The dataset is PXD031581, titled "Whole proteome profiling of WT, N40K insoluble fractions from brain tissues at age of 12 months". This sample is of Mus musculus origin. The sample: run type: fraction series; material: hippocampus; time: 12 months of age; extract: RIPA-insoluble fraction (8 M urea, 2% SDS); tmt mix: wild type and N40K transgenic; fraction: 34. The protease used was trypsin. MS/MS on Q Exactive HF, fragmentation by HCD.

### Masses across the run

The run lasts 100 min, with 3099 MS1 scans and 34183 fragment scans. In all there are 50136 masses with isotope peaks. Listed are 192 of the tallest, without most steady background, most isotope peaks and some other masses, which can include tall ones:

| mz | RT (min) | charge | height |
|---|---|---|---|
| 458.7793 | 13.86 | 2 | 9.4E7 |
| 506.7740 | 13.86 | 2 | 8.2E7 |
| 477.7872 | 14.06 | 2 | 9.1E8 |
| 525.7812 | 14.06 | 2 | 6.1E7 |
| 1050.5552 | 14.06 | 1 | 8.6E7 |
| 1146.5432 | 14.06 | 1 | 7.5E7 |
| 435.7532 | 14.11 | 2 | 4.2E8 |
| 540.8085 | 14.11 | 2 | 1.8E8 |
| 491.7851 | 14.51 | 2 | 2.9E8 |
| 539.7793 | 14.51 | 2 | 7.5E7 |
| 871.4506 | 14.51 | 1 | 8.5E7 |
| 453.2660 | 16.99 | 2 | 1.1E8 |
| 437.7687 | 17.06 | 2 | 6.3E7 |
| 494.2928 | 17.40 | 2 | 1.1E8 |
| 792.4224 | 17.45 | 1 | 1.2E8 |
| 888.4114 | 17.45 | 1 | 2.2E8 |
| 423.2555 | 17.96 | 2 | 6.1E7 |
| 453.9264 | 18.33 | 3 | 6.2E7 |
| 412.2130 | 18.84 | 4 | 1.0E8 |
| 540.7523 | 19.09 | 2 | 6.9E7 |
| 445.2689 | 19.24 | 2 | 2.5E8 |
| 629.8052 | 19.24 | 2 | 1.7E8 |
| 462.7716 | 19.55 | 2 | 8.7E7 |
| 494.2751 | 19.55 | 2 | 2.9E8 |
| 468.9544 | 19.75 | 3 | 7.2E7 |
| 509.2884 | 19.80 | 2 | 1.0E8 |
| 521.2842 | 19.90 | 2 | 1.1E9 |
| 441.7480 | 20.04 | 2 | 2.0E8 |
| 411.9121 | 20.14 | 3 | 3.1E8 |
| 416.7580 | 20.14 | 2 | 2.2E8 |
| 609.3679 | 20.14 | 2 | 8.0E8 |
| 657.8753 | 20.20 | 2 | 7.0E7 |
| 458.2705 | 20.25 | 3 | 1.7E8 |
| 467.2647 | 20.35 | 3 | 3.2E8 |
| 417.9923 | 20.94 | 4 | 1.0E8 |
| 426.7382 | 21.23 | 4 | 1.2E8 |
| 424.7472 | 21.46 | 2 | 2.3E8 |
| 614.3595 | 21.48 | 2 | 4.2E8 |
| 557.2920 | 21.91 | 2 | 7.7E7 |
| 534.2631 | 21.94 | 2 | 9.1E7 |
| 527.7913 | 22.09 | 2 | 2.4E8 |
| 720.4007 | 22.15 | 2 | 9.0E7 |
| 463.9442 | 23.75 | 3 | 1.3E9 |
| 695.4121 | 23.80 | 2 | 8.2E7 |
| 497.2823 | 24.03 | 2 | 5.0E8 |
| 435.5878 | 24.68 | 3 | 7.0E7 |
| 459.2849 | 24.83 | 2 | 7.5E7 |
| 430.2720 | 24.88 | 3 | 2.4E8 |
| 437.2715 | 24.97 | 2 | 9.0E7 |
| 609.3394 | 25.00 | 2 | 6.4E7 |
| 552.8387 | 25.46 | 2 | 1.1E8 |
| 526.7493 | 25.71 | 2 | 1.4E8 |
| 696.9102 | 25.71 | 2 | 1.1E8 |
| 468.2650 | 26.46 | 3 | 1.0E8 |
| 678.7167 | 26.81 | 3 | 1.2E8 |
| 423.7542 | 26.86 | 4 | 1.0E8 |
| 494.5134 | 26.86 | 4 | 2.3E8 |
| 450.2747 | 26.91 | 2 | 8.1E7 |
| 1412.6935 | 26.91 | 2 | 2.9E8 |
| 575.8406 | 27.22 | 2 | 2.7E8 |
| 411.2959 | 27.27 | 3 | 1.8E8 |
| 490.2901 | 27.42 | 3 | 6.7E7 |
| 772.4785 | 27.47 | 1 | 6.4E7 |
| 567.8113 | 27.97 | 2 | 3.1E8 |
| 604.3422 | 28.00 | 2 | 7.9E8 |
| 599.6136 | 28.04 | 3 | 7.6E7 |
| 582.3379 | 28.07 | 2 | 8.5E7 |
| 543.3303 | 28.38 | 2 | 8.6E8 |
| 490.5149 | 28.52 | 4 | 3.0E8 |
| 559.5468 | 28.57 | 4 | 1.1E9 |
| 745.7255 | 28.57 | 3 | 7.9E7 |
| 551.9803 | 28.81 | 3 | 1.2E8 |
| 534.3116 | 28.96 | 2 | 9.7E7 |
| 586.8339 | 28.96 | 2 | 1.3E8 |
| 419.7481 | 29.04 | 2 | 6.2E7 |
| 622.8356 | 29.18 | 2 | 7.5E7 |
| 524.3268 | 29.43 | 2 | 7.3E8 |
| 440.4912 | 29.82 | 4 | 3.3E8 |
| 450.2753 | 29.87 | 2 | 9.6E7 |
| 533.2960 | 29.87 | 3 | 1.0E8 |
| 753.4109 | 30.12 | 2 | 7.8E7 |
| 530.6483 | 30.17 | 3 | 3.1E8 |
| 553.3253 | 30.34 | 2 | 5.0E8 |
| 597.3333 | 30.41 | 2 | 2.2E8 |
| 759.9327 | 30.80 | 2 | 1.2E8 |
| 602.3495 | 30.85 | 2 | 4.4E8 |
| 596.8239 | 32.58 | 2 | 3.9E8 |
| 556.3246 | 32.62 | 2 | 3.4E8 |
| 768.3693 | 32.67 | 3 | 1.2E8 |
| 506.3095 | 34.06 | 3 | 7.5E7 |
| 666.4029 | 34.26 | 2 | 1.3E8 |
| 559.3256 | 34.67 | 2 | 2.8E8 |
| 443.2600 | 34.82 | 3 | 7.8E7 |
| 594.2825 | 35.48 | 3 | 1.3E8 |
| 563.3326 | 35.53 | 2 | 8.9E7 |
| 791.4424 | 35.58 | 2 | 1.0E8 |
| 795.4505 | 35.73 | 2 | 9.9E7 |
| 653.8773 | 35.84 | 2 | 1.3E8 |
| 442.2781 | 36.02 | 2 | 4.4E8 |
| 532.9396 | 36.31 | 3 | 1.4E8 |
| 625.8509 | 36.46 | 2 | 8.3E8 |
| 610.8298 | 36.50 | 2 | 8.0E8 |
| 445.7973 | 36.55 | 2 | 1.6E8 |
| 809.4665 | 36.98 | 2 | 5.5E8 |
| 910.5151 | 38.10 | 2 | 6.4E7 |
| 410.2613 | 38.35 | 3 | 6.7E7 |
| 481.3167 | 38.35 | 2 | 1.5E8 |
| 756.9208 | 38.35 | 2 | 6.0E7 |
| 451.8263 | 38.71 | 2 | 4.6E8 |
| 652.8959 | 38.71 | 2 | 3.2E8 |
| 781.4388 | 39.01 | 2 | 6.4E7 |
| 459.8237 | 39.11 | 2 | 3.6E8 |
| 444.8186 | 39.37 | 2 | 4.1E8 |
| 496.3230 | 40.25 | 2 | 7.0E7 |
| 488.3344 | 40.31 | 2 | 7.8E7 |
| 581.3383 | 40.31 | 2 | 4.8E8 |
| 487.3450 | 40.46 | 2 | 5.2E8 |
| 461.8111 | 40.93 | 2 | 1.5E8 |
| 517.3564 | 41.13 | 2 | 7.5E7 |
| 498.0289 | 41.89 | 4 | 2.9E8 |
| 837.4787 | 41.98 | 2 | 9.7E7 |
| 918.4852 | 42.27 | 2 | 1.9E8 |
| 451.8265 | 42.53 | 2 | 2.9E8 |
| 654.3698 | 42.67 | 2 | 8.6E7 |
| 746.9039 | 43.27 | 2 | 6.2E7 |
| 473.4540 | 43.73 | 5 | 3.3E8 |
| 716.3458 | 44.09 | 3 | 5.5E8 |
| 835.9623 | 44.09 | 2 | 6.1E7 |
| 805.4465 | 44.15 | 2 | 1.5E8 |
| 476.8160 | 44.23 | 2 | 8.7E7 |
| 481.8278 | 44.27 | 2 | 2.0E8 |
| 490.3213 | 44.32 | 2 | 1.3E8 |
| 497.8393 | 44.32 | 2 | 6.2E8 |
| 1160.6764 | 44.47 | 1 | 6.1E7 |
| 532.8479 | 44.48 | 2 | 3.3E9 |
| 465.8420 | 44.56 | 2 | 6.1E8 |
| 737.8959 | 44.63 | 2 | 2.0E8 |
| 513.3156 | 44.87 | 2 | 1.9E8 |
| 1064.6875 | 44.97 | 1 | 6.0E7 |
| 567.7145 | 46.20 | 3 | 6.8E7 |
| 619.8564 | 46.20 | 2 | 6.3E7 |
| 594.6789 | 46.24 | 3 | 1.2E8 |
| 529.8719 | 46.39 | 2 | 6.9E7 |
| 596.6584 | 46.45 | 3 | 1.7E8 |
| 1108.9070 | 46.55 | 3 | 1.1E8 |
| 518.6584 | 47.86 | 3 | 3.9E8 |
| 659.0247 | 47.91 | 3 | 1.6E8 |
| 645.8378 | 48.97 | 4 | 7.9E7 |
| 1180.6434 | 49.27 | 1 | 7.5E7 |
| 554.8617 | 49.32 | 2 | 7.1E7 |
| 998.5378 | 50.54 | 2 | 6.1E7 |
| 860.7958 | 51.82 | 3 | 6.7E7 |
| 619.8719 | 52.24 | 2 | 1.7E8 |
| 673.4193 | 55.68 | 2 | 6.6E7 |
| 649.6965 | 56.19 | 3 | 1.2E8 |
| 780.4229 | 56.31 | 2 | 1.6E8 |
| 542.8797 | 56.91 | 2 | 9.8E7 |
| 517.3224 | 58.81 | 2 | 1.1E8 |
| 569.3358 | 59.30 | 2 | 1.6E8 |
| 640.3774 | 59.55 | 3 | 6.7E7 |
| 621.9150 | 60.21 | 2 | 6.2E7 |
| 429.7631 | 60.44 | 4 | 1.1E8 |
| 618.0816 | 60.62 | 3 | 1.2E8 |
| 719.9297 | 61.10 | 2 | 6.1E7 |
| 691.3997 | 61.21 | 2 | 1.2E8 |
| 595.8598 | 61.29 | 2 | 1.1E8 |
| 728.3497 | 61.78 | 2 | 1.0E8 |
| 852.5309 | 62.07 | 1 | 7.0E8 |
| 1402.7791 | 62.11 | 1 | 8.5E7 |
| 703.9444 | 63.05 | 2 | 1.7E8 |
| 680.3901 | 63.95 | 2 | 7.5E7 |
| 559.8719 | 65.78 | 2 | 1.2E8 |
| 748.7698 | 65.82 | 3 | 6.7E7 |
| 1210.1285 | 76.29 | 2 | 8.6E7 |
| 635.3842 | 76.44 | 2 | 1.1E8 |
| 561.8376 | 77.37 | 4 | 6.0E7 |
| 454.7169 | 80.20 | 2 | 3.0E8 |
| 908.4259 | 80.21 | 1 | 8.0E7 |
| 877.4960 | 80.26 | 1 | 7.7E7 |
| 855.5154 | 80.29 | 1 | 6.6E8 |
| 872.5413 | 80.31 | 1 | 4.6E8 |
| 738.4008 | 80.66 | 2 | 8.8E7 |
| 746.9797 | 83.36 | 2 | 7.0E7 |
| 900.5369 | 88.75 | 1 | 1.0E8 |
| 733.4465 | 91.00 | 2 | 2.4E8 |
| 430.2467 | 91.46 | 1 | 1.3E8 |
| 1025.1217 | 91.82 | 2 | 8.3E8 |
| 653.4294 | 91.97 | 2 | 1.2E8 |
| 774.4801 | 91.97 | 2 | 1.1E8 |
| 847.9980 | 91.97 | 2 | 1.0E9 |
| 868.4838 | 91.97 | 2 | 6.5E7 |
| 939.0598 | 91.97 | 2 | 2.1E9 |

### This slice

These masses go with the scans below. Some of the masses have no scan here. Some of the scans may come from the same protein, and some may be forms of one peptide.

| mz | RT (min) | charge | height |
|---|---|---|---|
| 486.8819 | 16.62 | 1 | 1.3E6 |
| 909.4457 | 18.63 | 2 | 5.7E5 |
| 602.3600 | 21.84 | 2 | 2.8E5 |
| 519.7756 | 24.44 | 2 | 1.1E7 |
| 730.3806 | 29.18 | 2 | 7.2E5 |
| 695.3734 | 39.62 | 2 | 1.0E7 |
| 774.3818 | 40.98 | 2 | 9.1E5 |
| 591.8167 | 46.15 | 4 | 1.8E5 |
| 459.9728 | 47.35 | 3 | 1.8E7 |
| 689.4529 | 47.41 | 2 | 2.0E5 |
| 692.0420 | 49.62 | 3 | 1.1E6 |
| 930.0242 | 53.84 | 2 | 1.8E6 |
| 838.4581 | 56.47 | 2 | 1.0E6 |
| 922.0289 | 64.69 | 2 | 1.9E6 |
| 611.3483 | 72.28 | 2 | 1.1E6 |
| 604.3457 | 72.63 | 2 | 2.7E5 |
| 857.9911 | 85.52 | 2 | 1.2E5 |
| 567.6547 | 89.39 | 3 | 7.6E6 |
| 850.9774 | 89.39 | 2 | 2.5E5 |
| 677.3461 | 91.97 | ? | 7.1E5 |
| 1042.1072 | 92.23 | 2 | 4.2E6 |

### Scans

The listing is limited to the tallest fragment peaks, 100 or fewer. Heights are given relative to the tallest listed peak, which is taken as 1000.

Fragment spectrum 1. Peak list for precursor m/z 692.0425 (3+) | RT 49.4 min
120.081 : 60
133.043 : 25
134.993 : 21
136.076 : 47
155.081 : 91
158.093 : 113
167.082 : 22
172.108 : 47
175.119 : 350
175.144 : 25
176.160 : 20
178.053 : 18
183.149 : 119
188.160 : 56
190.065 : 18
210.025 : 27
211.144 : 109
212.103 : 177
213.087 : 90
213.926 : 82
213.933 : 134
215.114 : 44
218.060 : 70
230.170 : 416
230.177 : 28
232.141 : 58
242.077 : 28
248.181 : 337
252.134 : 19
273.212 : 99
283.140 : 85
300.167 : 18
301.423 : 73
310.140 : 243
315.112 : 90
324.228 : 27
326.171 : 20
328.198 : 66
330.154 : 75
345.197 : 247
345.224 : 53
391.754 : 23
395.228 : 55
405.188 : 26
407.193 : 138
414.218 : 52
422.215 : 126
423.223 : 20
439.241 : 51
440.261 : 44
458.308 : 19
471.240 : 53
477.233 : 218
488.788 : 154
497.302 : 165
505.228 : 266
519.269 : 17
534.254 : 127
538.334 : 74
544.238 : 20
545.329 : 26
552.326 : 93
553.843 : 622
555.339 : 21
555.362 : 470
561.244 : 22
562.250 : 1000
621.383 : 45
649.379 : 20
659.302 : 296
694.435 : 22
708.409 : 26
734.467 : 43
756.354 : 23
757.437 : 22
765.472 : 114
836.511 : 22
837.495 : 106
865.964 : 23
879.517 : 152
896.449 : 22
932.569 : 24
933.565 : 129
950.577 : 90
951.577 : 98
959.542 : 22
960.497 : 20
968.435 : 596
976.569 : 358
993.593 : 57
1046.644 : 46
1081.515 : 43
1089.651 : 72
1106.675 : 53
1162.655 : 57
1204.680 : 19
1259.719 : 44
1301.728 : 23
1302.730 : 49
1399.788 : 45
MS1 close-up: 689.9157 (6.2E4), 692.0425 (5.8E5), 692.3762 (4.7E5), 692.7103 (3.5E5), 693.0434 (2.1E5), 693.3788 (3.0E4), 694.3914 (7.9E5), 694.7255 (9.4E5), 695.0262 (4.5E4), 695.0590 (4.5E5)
Explained peaks:
y(1): 175.12
y(2): 232.14
y(3): 345.22
y(4): 458.31
y(5): 555.36
y(7)^2: 391.75
y(9): 993.59
y(9)^2: 497.30
y(10): 1106.68
y(10)^2: 553.84
y(13)^2: 708.41
b(1): 345.20
b(2): 505.23
b(3): 562.25
b(4): 659.30
b(5): 756.35
b(7): 968.44
b(8): 1081.52
y(1)-NH3: 158.09
y(2)-NH3: 215.11
y(3)-NH3: 328.20
y(5)-NH3: 538.33
y(6)-NH3: 694.44
y(7)-NH3: 765.47
y(8)-NH3: 879.52
y(8)-NH3^2: 440.26
y(9)-NH3: 976.57
y(9)-NH3^2: 488.79
y(10)-NH3: 1089.65
y(10)-NH3^2: 545.33
y(11)-NH3: 1204.68
y(12)-NH3: 1301.73
b(3)-H2O: 544.24
a(2): 477.23
a(3): 534.25
GP internal: 155.08
IP-CO internal: 183.15
C(+57.02)G-CO internal: 190.07
IP internal: 211.14
PN internal: 212.10
PD internal: 213.09
C(+57.02)G internal: 218.06
GPP internal: 252.13
PNA internal: 283.14
PPD internal: 310.14
C(+57.02)GP internal: 315.11
PIL internal: 324.23
PDI internal: 326.17
PPPD internal: 407.19
PPDI internal: 423.22
PNAR internal: 439.24
PNARPI internal: 649.38
imm C(cam): 133.04
cleaved tag: 230.17
Peptide call: (+229.16)-DC(+57.02)GPPPDIPNARPILGR (prob. 99%)

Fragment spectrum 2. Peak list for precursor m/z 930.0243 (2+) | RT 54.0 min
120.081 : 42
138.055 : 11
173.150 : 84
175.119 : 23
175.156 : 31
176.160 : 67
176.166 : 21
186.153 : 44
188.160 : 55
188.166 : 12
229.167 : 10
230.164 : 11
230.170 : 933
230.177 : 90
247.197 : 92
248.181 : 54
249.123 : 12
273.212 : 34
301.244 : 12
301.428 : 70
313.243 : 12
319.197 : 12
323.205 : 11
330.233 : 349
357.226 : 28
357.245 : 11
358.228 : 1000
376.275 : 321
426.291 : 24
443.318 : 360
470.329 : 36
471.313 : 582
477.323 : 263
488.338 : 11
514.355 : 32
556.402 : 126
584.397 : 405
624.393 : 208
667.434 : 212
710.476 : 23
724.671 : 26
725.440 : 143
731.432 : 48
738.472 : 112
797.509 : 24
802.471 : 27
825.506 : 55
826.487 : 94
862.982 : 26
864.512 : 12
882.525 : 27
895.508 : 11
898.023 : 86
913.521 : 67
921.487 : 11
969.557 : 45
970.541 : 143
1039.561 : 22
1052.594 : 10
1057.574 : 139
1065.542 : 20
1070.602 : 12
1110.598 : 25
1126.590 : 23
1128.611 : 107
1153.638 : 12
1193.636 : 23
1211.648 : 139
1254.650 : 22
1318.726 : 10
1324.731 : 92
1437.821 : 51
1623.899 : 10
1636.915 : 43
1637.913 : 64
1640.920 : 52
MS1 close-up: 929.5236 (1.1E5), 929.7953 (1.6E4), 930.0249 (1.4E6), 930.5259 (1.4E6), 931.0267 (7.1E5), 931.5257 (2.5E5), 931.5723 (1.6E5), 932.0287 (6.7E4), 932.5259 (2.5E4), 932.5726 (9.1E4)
Explained peaks:
y(1): 376.28
y(2): 477.32
y(3): 624.39
y(4): 725.44
y(5): 826.49
y(6): 913.52
y(7): 970.54
y(8): 1057.57
y(9): 1128.61
b(1): 358.23
b(2): 471.31
b(3): 584.40
b(4): 731.43
b(5): 802.47
y(6)-H2O: 895.51
y(8)-H2O: 1039.56
y(9)-H2O: 1110.60
y(10)-CH4SO: 1211.65
y(11)-CH4SO: 1324.73
y(12)-CH4SO: 1437.82
b(4)-CH4SO: 667.43
b(5)-CH4SO: 738.47
b(6)-CH4SO: 825.51
b(7)-CH4SO: 882.53
b(8)-CH4SO: 969.56
b(9)-CH4SO: 1070.60
b(11)-CH4SO: 1318.73
a(1): 330.23
a(2): 443.32
a(3): 556.40
parent-CH4SO^2: 898.02
TF internal: 249.12
imm F: 120.08
cleaved tag: 230.17
Peptide call: (+229.16)-QILM(+15.99)ASGSTTFTK(+229.16) (prob. 99%)

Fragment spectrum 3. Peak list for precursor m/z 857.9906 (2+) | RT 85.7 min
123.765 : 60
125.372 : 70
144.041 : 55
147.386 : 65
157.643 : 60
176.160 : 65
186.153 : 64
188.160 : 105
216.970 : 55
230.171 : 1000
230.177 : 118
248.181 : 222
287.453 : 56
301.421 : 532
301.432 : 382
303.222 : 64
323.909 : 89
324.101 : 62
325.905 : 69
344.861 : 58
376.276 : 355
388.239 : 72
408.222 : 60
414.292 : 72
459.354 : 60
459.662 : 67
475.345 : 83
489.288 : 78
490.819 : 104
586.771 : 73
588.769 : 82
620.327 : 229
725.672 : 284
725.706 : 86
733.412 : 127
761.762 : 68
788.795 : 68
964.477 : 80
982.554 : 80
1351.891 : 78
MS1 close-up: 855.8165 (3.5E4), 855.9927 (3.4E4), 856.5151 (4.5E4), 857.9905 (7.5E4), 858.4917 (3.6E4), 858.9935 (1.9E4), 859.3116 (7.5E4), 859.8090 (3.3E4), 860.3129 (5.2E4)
Explained peaks:
y(1): 376.28
y(2): 475.35
y(6): 982.55
b(2): 388.24
b(3): 489.29
b(4): 620.33
b(5): 733.41
b(7): 964.48
a(1): 303.22
cleaved tag: 230.17
Peptide call: (+229.16)-TGTMLAC(+57.02)YLVK(+229.16) (prob. 99%)

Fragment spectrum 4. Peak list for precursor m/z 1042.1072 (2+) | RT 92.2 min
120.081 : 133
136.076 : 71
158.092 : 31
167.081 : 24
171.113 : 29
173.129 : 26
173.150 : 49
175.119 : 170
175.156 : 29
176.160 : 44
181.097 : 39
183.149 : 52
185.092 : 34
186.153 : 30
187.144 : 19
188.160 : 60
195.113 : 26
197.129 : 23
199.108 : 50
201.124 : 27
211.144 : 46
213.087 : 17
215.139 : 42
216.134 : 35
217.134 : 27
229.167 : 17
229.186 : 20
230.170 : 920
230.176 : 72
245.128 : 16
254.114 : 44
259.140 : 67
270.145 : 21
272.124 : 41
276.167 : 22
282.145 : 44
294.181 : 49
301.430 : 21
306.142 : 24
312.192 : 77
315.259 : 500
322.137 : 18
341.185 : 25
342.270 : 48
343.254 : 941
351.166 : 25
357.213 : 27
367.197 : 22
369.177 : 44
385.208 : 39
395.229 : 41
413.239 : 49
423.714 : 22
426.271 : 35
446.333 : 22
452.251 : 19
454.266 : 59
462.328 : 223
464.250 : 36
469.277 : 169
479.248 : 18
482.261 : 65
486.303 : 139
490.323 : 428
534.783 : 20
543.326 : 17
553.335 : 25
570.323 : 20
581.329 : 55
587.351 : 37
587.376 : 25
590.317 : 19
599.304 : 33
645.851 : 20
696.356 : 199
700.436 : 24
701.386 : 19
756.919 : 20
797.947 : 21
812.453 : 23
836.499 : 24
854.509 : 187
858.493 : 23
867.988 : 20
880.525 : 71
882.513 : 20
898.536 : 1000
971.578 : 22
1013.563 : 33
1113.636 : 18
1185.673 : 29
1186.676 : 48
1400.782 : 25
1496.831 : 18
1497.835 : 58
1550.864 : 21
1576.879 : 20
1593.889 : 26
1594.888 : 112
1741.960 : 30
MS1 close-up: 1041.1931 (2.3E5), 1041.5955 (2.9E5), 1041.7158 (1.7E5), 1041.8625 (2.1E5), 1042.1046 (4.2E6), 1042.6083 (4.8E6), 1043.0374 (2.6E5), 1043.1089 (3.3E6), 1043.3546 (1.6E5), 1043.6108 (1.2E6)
Explained peaks:
y(1): 175.12
y(2): 276.17
y(4): 486.30
y(5): 587.35
y(6): 700.44
y(8): 898.54
y(9): 1013.56
y(15): 1593.89
b(1): 343.25
b(2): 490.32
b(3): 587.38
b(6): 858.49
b(7): 971.58
b(9): 1185.67
y(1)-NH3: 158.09
y(2)-NH3: 259.14
y(4)-NH3: 469.28
y(5)-NH3: 570.32
y(8)-H2O: 880.53
a(1): 315.26
a(2): 462.33
PS-H2O internal: 167.08
PT-CO internal: 171.11
SL-CO internal: 173.13
PT-H2O internal: 181.10
PL-CO internal: 183.15
PS internal: 185.09
TL-CO internal: 187.14
PP internal: 195.11
TL-H2O internal: 197.13
PT internal: 199.11
SL internal: 201.12
PL internal: 211.14
DP internal: 213.09
TL internal: 215.14
FP-CO internal: 217.13
FP internal: 245.13
PSS-H2O internal: 254.11
PSS internal: 272.12
PPS internal: 282.15
PTL-H2O internal: 294.18
PTL internal: 312.19
PPSS internal: 369.18
PSSL internal: 385.21
PTLT internal: 413.24
PPSSL internal: 482.26
PPSSLV internal: 581.33
PSSLVD internal: 599.30
imm F: 120.08
cleaved tag: 230.17
Peptide call: (+229.16)-LFPPSSLVDPTLTPLTR (prob. 99%)

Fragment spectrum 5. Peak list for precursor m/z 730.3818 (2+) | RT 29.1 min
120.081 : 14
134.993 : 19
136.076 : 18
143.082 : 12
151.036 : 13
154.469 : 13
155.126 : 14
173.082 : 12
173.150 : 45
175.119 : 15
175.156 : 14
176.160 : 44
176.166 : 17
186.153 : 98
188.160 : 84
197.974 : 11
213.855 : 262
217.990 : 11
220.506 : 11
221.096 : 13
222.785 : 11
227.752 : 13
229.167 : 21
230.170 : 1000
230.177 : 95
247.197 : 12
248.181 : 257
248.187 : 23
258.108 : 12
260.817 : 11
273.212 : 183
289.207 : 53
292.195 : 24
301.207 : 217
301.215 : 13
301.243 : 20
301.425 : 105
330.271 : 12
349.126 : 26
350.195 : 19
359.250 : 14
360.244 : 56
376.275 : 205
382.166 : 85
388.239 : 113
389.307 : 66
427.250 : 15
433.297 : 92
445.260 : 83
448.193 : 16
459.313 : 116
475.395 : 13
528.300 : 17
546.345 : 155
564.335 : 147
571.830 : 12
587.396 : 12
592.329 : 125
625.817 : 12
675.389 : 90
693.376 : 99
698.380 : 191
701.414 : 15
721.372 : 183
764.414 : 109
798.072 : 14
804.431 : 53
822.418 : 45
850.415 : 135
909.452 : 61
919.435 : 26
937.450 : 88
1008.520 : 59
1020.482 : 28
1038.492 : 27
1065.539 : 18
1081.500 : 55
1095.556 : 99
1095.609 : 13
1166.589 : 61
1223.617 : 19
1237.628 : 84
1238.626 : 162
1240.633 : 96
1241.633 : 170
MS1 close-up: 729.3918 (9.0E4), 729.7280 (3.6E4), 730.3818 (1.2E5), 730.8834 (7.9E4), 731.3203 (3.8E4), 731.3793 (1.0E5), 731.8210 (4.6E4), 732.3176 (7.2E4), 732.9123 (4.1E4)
Explained peaks:
y(1): 376.28
b(1): 301.21
b(2): 388.24
b(3): 445.26
b(4): 592.33
b(5): 721.37
b(6): 850.42
b(7): 937.45
y(1)-NH3: 359.25
y(2)-CH4SO: 459.31
y(3)-CH4SO: 546.35
y(4)-CH4SO: 675.39
y(5)-CH4SO: 804.43
y(7)-CH4SO: 1008.52
y(8)-CH4SO: 1095.56
b(3)-H2O: 427.25
b(7)-H2O: 919.44
b(8)-CH4SO: 1020.48
a(1): 273.21
a(2): 360.24
a(4): 564.34
a(5): 693.38
a(6): 822.42
a(7): 909.45
parent-CH4SO^2: 698.38
imm F: 120.08
cleaved tag: 230.17
Peptide call: (+229.16)-ASGFEESM(+15.99)K(+229.16) (prob. 99%)

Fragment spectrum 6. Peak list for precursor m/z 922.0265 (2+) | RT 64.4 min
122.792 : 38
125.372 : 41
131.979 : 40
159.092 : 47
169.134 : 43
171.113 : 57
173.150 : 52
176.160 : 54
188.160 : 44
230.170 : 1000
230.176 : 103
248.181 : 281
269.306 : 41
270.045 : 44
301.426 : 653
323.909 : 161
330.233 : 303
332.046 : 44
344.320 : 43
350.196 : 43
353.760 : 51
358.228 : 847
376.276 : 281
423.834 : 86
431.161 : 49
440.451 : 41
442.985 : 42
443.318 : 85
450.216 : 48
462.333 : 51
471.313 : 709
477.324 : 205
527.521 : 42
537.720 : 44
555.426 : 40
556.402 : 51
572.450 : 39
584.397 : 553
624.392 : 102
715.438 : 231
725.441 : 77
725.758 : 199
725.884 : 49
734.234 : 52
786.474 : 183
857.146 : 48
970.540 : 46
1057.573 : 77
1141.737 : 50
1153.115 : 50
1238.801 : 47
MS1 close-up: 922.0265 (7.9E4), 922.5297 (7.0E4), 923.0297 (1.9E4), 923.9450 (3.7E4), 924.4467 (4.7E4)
Against scan 2, this peptide measures about 16.00 Da lighter. Recurring here: scan 2's b(2), b(3), y(1), y(2), y(3), y(4), y(7) and y(8). Moved by the same mass: scan 2's b(4) to 715.44, b(5) to 786.47.
Explained peaks:
y(1): 376.28
y(2): 477.32
y(3): 624.39
y(4): 725.44
y(7): 970.54
y(8): 1057.57
b(1): 358.23
b(2): 471.31
b(3): 584.40
b(4): 715.44
b(5): 786.47
a(1): 330.23
a(2): 443.32
a(3): 556.40
cleaved tag: 230.17
Peptide call: (+229.16)-QILMASGSTTFTK(+229.16) (prob. 99%)

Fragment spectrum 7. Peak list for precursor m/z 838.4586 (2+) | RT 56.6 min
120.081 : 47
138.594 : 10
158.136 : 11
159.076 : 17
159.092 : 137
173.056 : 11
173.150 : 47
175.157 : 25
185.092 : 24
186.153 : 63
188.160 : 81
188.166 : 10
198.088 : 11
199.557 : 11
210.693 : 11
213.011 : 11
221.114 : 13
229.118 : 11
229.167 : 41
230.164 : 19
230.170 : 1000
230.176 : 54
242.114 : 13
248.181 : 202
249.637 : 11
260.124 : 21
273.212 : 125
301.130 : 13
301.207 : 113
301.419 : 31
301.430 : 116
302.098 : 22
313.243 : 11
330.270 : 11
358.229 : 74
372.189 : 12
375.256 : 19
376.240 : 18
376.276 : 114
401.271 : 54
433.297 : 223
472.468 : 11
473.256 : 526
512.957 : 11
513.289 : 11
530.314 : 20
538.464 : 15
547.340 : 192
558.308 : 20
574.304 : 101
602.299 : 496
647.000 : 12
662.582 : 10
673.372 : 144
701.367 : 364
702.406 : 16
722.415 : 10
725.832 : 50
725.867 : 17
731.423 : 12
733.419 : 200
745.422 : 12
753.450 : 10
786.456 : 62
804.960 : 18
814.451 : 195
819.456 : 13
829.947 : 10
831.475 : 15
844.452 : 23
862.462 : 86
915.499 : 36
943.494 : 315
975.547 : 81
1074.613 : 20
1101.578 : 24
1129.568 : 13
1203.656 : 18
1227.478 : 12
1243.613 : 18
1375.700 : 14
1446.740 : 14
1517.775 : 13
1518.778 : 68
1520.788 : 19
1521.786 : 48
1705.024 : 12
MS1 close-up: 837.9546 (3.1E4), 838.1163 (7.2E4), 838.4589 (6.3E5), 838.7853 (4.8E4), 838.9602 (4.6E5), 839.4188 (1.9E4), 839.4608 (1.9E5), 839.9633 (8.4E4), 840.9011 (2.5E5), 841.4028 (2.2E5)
Explained peaks:
y(1): 376.28
y(2): 433.30
y(3): 547.34
y(4): 733.42
y(5): 862.46
y(6): 975.55
y(7): 1074.61
y(8): 1203.66
y(10): 1375.70
b(1): 301.21
b(2): 358.23
b(3): 473.26
b(4): 602.30
b(5): 701.37
b(6): 814.45
b(7): 943.49
b(8): 1129.57
b(9): 1243.61
y(3)-NH3: 530.31
y(5)-H2O: 844.45
a(1): 273.21
a(4): 574.30
a(5): 673.37
a(6): 786.46
a(7): 915.50
a(8): 1101.58
parent-NH3^2: 829.95
GD internal: 173.06
EV internal: 229.12
WN internal: 301.13
GDE internal: 302.10
imm W: 159.09
cleaved tag: 230.17
Peptide call: (+229.16)-AGDEVLEWNGK(+229.16) (prob. 99%)

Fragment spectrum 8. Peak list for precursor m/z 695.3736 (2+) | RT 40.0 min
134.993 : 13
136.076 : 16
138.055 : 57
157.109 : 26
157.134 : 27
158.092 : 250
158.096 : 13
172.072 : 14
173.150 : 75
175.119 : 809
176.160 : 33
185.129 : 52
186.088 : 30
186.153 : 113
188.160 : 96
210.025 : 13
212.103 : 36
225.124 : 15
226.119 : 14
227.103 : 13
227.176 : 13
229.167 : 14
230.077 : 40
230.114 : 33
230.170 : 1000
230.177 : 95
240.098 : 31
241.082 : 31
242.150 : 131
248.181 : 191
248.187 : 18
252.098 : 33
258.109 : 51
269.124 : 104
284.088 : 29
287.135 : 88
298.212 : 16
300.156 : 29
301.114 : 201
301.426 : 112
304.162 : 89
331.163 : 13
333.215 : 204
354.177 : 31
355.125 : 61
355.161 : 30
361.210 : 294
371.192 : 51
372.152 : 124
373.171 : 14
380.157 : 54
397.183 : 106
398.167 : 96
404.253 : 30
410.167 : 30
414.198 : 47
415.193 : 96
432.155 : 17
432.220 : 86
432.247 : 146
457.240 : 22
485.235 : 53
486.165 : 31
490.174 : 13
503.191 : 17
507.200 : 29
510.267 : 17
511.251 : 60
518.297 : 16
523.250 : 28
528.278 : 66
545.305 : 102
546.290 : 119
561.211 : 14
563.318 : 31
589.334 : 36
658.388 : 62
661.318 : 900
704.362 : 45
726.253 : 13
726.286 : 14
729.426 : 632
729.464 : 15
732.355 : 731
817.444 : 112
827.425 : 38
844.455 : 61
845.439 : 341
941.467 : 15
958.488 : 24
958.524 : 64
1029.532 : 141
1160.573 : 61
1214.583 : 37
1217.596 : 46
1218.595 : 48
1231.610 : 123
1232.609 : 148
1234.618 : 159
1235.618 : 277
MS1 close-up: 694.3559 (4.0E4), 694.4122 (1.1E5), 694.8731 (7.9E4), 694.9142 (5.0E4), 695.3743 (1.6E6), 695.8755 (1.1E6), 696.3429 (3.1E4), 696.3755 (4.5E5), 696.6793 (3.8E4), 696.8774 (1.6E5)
Explained peaks:
y(1): 175.12
y(2): 304.16
y(3): 432.22
y(4): 545.31
y(5): 658.39
y(6): 729.43
y(7): 844.46
y(8): 958.49
y(9): 1029.53
b(1): 361.21
b(2): 432.25
b(3): 546.29
b(4): 661.32
b(5): 732.36
b(6): 845.44
b(7): 958.52
y(1)-H2O: 157.11
y(1)-NH3: 158.09
y(2)-NH3: 287.14
y(3)-NH3: 415.19
y(8)-NH3: 941.47
b(3)-H2O: 528.28
b(6)-H2O: 827.43
a(1): 333.22
a(2): 404.25
a(3): 518.30
a(5): 704.36
a(6): 817.44
AI-CO internal: 157.13
AI internal: 185.13
AN internal: 186.09
IL internal: 227.18
ND internal: 230.08
QE-CO internal: 230.11
QE-H2O internal: 240.10
LQ internal: 242.15
QE internal: 258.11
AIL internal: 298.21
DAI internal: 300.16
AND internal: 301.11
LQE internal: 371.19
ANDA internal: 372.15
NDAI internal: 414.20
cleaved tag: 230.17
Peptide call: (+229.16)-MANDAILQER (prob. 99%)

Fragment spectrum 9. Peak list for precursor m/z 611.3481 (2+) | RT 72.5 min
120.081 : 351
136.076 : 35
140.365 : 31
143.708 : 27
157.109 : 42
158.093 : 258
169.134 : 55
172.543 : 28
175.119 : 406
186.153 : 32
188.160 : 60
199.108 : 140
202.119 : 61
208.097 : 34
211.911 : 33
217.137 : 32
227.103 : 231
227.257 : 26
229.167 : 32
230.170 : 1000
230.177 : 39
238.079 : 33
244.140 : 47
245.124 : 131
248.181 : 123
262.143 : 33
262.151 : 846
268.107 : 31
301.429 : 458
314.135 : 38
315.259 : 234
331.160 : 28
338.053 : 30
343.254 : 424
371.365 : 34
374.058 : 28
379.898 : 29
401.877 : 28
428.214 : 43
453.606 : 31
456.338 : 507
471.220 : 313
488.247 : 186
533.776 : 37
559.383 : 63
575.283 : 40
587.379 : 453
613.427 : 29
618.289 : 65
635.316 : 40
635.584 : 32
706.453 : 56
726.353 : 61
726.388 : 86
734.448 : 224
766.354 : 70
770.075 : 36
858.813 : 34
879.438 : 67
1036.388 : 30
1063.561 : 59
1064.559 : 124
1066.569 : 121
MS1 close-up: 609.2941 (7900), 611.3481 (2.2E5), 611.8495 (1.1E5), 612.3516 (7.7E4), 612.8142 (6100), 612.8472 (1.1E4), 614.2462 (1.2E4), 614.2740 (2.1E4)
Explained peaks:
y(1): 175.12
y(2): 262.15
y(4): 488.25
y(5): 635.32
y(6): 766.35
y(7): 879.44
b(1): 343.25
b(2): 456.34
b(3): 587.38
b(4): 734.45
y(1)-H2O: 157.11
y(1)-NH3: 158.09
y(2)-H2O: 244.14
y(2)-NH3: 245.12
y(4)-NH3: 471.22
y(5)-NH3: 618.29
a(1): 315.26
a(3): 559.38
a(4): 706.45
PE-CO internal: 199.11
PE internal: 227.10
PES internal: 314.14
imm F: 120.08
cleaved tag: 230.17
Peptide call: (+229.16)-LLMFPESR (prob. 99%)

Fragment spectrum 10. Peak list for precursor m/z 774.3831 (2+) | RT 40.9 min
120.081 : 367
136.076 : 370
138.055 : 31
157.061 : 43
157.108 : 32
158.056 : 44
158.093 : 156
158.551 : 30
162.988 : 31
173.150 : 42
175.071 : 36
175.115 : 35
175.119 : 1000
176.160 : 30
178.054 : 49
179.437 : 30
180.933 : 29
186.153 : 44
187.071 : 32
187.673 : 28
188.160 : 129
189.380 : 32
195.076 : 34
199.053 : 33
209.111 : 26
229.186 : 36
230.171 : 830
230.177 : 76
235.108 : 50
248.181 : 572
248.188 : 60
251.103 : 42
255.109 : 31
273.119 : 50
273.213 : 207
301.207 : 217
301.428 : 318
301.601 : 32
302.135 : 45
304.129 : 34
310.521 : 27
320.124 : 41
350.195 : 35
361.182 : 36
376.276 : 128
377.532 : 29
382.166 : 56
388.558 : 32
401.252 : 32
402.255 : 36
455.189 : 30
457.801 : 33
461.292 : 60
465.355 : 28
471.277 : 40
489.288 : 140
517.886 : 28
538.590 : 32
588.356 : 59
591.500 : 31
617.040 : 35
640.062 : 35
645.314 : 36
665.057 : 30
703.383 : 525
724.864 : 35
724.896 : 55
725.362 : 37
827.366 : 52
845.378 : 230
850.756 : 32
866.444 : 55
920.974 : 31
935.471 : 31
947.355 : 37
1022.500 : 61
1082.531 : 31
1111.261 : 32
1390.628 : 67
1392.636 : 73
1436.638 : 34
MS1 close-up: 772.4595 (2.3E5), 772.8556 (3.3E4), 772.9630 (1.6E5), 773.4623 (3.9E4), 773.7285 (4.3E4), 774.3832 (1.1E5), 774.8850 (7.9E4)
Explained peaks:
y(1): 175.12
y(3): 361.18
y(7): 845.38
b(1): 301.21
b(2): 402.26
b(3): 489.29
b(4): 588.36
b(5): 703.38
b(6): 866.44
y(1)-H2O: 157.11
y(1)-NH3: 158.09
y(2)-NH3: 273.12
y(7)-H2O: 827.37
b(3)-H2O: 471.28
b(7)-H2O: 935.47
b(8)-H2O: 1022.50
a(1): 273.21
a(3): 461.29
SS-H2O internal: 157.06
SS internal: 175.07
AD internal: 187.07
SF internal: 235.11
YS internal: 251.10
SVD internal: 302.14
imm F: 120.08
imm Y: 136.08
cleaved tag: 230.17
Peptide call: (+229.16)-ATSVDYSSFADR (prob. 99%)

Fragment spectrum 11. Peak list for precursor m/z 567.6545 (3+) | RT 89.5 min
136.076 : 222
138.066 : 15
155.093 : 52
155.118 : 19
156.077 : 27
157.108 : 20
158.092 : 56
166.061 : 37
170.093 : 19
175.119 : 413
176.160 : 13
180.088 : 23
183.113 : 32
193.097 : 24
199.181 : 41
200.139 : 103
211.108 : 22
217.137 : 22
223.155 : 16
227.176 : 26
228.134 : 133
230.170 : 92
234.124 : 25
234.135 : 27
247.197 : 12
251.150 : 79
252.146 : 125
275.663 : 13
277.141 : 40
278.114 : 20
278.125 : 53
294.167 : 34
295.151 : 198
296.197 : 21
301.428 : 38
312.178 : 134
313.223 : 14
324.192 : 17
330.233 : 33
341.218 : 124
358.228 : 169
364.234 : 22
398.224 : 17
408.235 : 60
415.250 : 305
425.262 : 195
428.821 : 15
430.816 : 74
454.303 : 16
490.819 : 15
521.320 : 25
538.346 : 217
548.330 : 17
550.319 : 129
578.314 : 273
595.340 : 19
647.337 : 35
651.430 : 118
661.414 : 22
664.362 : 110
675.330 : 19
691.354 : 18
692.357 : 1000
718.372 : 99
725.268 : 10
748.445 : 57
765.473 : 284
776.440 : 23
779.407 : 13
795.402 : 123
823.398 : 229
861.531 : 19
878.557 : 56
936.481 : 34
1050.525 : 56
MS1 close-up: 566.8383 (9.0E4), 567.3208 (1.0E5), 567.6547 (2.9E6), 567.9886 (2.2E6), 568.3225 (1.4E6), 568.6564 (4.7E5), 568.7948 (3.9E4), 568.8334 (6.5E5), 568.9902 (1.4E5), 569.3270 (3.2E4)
Explained peaks:
y(1): 175.12
y(2): 312.18
y(3): 425.26
y(4): 538.35
y(5): 651.43
y(6): 765.47
y(7): 878.56
b(1): 358.23
b(2): 415.25
b(3): 578.31
b(4): 692.36
b(5): 823.40
b(6): 936.48
b(7): 1050.53
y(1)-H2O: 157.11
y(1)-NH3: 158.09
y(2)-H2O: 294.17
y(2)-NH3: 295.15
y(3)-NH3: 408.24
y(4)-NH3: 521.32
y(6)-NH3: 748.45
y(7)-NH3: 861.53
b(2)-NH3: 398.22
b(4)-NH3: 675.33
a(1): 330.23
a(3): 550.32
a(4): 664.36
a(5): 795.40
LL-CO internal: 199.18
LN-CO internal: 200.14
IH-CO internal: 223.16
LL internal: 227.18
LN internal: 228.13
IH internal: 251.15
YN internal: 278.11
LNL internal: 341.22
LIH internal: 364.23
LNLL internal: 454.30
imm Y: 136.08
cleaved tag: 230.17
Peptide call: (+229.16)-QGYNMLNLLIHR (prob. 99%)

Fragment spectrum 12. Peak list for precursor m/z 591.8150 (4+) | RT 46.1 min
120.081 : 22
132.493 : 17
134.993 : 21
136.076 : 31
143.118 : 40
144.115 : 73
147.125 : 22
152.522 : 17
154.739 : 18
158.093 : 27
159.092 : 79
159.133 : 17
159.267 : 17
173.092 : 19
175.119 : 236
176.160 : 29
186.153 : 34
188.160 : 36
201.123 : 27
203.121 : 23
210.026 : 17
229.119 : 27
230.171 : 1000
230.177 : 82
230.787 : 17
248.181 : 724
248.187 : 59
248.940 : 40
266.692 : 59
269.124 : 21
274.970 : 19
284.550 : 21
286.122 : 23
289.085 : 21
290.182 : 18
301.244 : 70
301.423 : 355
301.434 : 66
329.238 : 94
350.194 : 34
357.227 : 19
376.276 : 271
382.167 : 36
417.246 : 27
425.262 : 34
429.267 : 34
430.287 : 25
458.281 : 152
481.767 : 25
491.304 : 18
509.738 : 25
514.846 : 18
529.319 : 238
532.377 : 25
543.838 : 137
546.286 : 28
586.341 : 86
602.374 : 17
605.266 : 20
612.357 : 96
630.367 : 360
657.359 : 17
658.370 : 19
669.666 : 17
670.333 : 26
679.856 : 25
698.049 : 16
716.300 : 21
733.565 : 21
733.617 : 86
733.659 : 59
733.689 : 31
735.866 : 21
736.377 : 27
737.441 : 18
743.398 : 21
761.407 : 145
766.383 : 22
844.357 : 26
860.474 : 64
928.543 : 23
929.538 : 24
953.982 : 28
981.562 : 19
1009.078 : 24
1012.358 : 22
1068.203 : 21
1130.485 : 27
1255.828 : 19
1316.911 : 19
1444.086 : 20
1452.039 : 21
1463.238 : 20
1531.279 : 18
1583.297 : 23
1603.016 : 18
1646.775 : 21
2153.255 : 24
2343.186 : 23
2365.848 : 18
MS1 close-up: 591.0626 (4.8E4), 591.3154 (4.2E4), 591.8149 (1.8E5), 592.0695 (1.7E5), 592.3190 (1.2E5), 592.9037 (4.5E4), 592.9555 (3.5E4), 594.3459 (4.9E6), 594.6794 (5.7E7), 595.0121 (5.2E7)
Explained peaks:
y(1): 376.28
y(2): 532.38
y(2)^2: 266.69
y(4)^2: 417.25
y(5)^2: 481.77
y(6)^2: 546.29
y(13)^2: 953.98
b(1): 329.24
b(2): 458.28
b(3): 529.32
b(4): 630.37
b(5): 761.41
b(6): 860.47
b(11)^2: 766.38
y(8)-NH3^2: 679.86
b(4)-H2O: 612.36
b(5)-H2O: 743.40
a(1): 301.24
a(2): 430.29
a(4): 602.37
imm W: 159.09
cleaved tag: 230.17
Peptide call: (+229.16)-VEATMVEQREEWDRK(+229.16) (prob. 99%)

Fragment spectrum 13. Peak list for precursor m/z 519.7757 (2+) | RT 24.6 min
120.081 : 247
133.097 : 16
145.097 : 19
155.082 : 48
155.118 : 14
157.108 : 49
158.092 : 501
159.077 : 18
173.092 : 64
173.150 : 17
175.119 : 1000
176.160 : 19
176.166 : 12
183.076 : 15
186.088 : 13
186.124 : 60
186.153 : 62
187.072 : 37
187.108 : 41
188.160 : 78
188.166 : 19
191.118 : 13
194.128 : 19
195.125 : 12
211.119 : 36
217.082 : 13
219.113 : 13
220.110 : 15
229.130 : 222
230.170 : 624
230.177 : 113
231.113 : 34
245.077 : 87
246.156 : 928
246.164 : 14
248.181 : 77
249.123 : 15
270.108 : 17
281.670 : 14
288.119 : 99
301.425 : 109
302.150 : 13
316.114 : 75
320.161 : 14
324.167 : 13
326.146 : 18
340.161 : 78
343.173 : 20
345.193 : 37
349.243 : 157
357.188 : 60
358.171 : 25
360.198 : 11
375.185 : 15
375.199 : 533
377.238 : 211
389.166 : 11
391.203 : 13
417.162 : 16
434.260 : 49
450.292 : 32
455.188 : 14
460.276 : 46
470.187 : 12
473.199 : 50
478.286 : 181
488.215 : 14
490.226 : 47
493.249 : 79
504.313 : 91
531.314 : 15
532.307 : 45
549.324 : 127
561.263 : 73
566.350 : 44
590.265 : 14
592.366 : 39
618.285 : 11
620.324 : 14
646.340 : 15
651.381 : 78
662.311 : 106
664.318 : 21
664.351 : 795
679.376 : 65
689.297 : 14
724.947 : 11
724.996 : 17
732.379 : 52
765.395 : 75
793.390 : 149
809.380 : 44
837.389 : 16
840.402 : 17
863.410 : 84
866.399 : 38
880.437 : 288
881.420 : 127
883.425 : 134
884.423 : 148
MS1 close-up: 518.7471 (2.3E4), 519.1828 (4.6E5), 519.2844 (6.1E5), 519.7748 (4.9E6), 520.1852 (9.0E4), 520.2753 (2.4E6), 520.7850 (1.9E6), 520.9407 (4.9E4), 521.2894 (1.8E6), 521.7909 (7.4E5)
Explained peaks:
y(1): 175.12
y(2): 246.16
y(3): 375.20
y(4): 490.23
y(5): 561.26
y(6): 662.31
b(1): 377.24
b(2): 478.29
b(3): 549.32
b(4): 664.35
b(5): 793.39
y(1)-H2O: 157.11
y(1)-NH3: 158.09
y(2)-NH3: 229.13
y(3)-H2O: 357.19
y(3)-NH3: 358.17
y(4)-NH3: 473.20
b(2)-H2O: 460.28
b(3)-H2O: 531.31
b(4)-H2O: 646.34
a(1): 349.24
a(2): 450.29
a(5): 765.40
TA-CO internal: 145.10
TA-H2O internal: 155.08
AD-CO internal: 159.08
TA internal: 173.09
AD internal: 187.07
DE-CO internal: 217.08
DE internal: 245.08
TAD-H2O internal: 270.11
TAD internal: 288.12
ADE internal: 316.11
TADE internal: 417.16
imm F: 120.08
cleaved tag: 230.17
Peptide call: (+229.16)-FTADEAR (prob. 99%)

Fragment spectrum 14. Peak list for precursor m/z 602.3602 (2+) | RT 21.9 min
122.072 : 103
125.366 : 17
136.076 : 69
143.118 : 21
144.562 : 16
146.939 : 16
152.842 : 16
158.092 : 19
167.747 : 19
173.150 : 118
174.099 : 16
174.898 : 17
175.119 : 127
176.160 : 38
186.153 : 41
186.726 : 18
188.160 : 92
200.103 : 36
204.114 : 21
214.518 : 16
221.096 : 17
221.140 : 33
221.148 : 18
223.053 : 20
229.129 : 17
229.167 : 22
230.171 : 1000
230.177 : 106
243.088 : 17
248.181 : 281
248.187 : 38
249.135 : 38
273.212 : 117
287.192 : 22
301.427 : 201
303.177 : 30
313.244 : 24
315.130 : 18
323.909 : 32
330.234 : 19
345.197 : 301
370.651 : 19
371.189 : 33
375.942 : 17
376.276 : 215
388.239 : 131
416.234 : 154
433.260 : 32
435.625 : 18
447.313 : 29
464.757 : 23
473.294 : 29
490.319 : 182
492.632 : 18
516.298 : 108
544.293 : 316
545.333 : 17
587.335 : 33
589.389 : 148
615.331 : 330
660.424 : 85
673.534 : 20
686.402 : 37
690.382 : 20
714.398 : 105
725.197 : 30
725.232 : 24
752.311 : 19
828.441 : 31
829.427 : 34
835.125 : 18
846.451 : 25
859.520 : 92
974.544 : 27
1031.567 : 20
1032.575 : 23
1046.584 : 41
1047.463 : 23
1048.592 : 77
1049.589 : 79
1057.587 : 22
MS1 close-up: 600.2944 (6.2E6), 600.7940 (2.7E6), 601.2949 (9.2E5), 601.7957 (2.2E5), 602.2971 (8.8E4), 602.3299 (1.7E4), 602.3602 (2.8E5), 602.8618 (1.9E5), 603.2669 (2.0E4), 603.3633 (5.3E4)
Explained peaks:
y(1): 376.28
y(2): 490.32
y(3): 589.39
y(4): 660.42
y(6): 859.52
b(1): 345.20
b(2): 416.23
b(3): 544.29
b(4): 615.33
b(5): 714.40
b(6): 828.44
y(2)-NH3: 473.29
a(2): 388.24
a(3): 516.30
a(4): 587.34
a(5): 686.40
cleaved tag: 230.17
Peptide call: (+229.16)-DAQAVNK(+229.16) (prob. 99%)

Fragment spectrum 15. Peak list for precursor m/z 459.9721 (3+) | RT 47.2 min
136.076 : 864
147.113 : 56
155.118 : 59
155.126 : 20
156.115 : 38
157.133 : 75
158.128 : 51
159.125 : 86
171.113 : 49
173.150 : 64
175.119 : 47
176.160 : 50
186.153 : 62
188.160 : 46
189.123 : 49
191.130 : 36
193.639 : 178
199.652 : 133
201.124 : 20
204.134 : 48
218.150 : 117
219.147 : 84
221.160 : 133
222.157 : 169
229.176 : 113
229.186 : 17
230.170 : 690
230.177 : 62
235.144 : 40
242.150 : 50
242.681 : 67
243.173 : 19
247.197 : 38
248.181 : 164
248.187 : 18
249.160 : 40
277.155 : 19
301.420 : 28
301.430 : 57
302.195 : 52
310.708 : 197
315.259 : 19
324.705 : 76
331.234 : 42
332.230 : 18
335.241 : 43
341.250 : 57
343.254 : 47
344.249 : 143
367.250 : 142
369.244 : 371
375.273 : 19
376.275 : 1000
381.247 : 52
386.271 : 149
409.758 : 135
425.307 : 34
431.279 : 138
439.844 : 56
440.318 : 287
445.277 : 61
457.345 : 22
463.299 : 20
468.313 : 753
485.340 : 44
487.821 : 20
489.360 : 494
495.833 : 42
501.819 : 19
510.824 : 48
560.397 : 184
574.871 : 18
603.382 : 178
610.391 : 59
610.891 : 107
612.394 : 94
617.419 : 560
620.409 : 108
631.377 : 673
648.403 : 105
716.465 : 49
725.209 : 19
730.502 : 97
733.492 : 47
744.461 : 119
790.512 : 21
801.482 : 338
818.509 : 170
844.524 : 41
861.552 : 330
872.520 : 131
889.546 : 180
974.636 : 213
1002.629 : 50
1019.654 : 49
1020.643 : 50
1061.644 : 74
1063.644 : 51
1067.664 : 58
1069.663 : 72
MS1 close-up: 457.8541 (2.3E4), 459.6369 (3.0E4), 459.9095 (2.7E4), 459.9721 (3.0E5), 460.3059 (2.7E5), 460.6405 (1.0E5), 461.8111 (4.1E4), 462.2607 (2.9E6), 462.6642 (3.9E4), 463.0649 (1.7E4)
Explained peaks:
y(1): 376.28
y(2): 489.36
y(3): 560.40
y(4): 617.42
y(5): 730.50
b(1): 386.27
b(1)^2: 193.64
b(2): 485.34
b(2)^2: 243.17
b(3): 648.40
b(3)^2: 324.71
b(4)^2: 381.25
b(5): 818.51
b(5)^2: 409.76
b(6): 889.55
b(6)^2: 445.28
b(7): 1002.63
b(7)^2: 501.82
b(2)-NH3: 468.31
b(3)-NH3: 631.38
b(4)-NH3: 744.46
b(5)-NH3: 801.48
b(6)-NH3: 872.52
a(2): 457.35
a(3): 620.41
a(5): 790.51
a(6): 861.55
a(7): 974.64
LG internal: 171.11
LGA internal: 242.15
YL-CO internal: 249.16
YL internal: 277.16
imm Y: 136.08
cleaved tag: 230.17
Peptide call: (+229.16)-RVYLGALK(+229.16) (prob. 99%)

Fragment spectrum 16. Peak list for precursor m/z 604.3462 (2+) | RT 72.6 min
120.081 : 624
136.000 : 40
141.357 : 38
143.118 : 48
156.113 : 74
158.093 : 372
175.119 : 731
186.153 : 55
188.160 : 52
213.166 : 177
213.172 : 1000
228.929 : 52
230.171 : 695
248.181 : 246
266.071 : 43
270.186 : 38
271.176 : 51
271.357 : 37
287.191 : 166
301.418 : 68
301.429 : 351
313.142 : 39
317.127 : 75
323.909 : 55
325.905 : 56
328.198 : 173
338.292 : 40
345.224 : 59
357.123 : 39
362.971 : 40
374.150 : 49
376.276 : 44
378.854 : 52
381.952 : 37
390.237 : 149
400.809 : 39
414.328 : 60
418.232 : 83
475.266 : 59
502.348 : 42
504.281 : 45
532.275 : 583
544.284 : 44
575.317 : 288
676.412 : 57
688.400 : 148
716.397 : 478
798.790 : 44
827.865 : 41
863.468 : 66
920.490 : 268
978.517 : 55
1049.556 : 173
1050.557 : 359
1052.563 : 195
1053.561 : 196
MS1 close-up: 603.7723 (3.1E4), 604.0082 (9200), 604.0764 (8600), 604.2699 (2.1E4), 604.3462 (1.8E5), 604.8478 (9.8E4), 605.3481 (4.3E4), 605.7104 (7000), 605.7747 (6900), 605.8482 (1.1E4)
Explained peaks:
y(1): 175.12
y(3): 345.22
y(6): 676.41
b(1): 287.19
b(2): 418.23
b(3): 532.28
b(5): 716.40
b(6): 863.47
b(7): 920.49
y(1)-NH3: 158.09
y(2)-NH3: 271.18
y(3)-NH3: 328.20
y(4)-NH3: 475.27
a(2): 390.24
a(3): 504.28
a(5): 688.40
MNA internal: 317.13
imm F: 120.08
cleaved tag: 230.17
Peptide call: (+229.16)-GMNALFGLR (prob. 99%)

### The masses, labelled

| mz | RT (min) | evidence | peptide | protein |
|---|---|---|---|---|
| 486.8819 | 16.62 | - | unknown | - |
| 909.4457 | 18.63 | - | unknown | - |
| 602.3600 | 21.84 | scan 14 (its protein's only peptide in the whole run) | (+229.16)-DAQAVNK(+229.16) | Tp53bp2 (rests on one peptide) |
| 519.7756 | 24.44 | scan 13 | (+229.16)-FTADEAR | Prpf8 |
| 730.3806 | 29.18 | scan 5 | (+229.16)-ASGFEESM(+15.99)K(+229.16) | Prpf8 |
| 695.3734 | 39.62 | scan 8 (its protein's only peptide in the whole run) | (+229.16)-MANDAILQER | Ncoa5 (rests on one peptide) |
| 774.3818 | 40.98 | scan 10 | (+229.16)-ATSVDYSSFADR | C2cd5 |
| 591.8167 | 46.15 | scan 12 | (+229.16)-VEATMVEQREEWDRK(+229.16) | Mrps5 |
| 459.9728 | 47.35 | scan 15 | (+229.16)-RVYLGALK(+229.16) | Prpf8 |
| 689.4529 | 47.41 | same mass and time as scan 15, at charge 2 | (+229.16)-RVYLGALK(+229.16) | Prpf8 |
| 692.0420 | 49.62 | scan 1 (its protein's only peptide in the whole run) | (+229.16)-DC(+57.02)GPPPDIPNARPILGR | Cd55 (or a close relative) (rests on one peptide) |
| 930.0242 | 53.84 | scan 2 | (+229.16)-QILM(+15.99)ASGSTTFTK(+229.16) | Prpf8 |
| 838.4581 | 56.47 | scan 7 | (+229.16)-AGDEVLEWNGK(+229.16) | Rims1 |
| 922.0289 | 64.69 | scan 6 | (+229.16)-QILMASGSTTFTK(+229.16) | Prpf8 |
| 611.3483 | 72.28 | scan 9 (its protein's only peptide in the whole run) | (+229.16)-LLMFPESR | Exoc8 (rests on one peptide) |
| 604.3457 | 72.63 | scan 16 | (+229.16)-GMNALFGLR | C2cd5 |
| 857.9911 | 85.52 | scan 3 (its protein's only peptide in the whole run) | (+229.16)-TGTMLAC(+57.02)YLVK(+229.16) | Dusp23 (rests on one peptide) |
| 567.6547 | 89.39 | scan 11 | (+229.16)-QGYNMLNLLIHR | Prpf8 |
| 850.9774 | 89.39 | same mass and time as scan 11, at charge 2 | (+229.16)-QGYNMLNLLIHR | Prpf8 |
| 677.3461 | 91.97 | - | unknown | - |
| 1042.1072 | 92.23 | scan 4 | (+229.16)-LFPPSSLVDPTLTPLTR | Rims1 |

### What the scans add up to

- Scans 2, 5, 6, 11, 13 and 15: 5 peptides of Pre-mRNA-processing-splicing factor 8 (Prpf8, Q99PV0). These scans cover residues 86-93, 499-510, 1101-1107, 1246-1258 and 1506-1514 of its 2335 residues.
- Scans 4 and 7: 2 peptides of Regulating synaptic membrane exocytosis protein 1 (Rims1, Q99NE5). These scans cover residues 487-497 and 1429-1445 of its 1463 residues.
- Scans 10 and 16: 2 peptides of C2 domain-containing protein 5 (C2cd5, A0A0N4SW93). These scans cover residues 559-567 and 864-875 of its 1052 residues.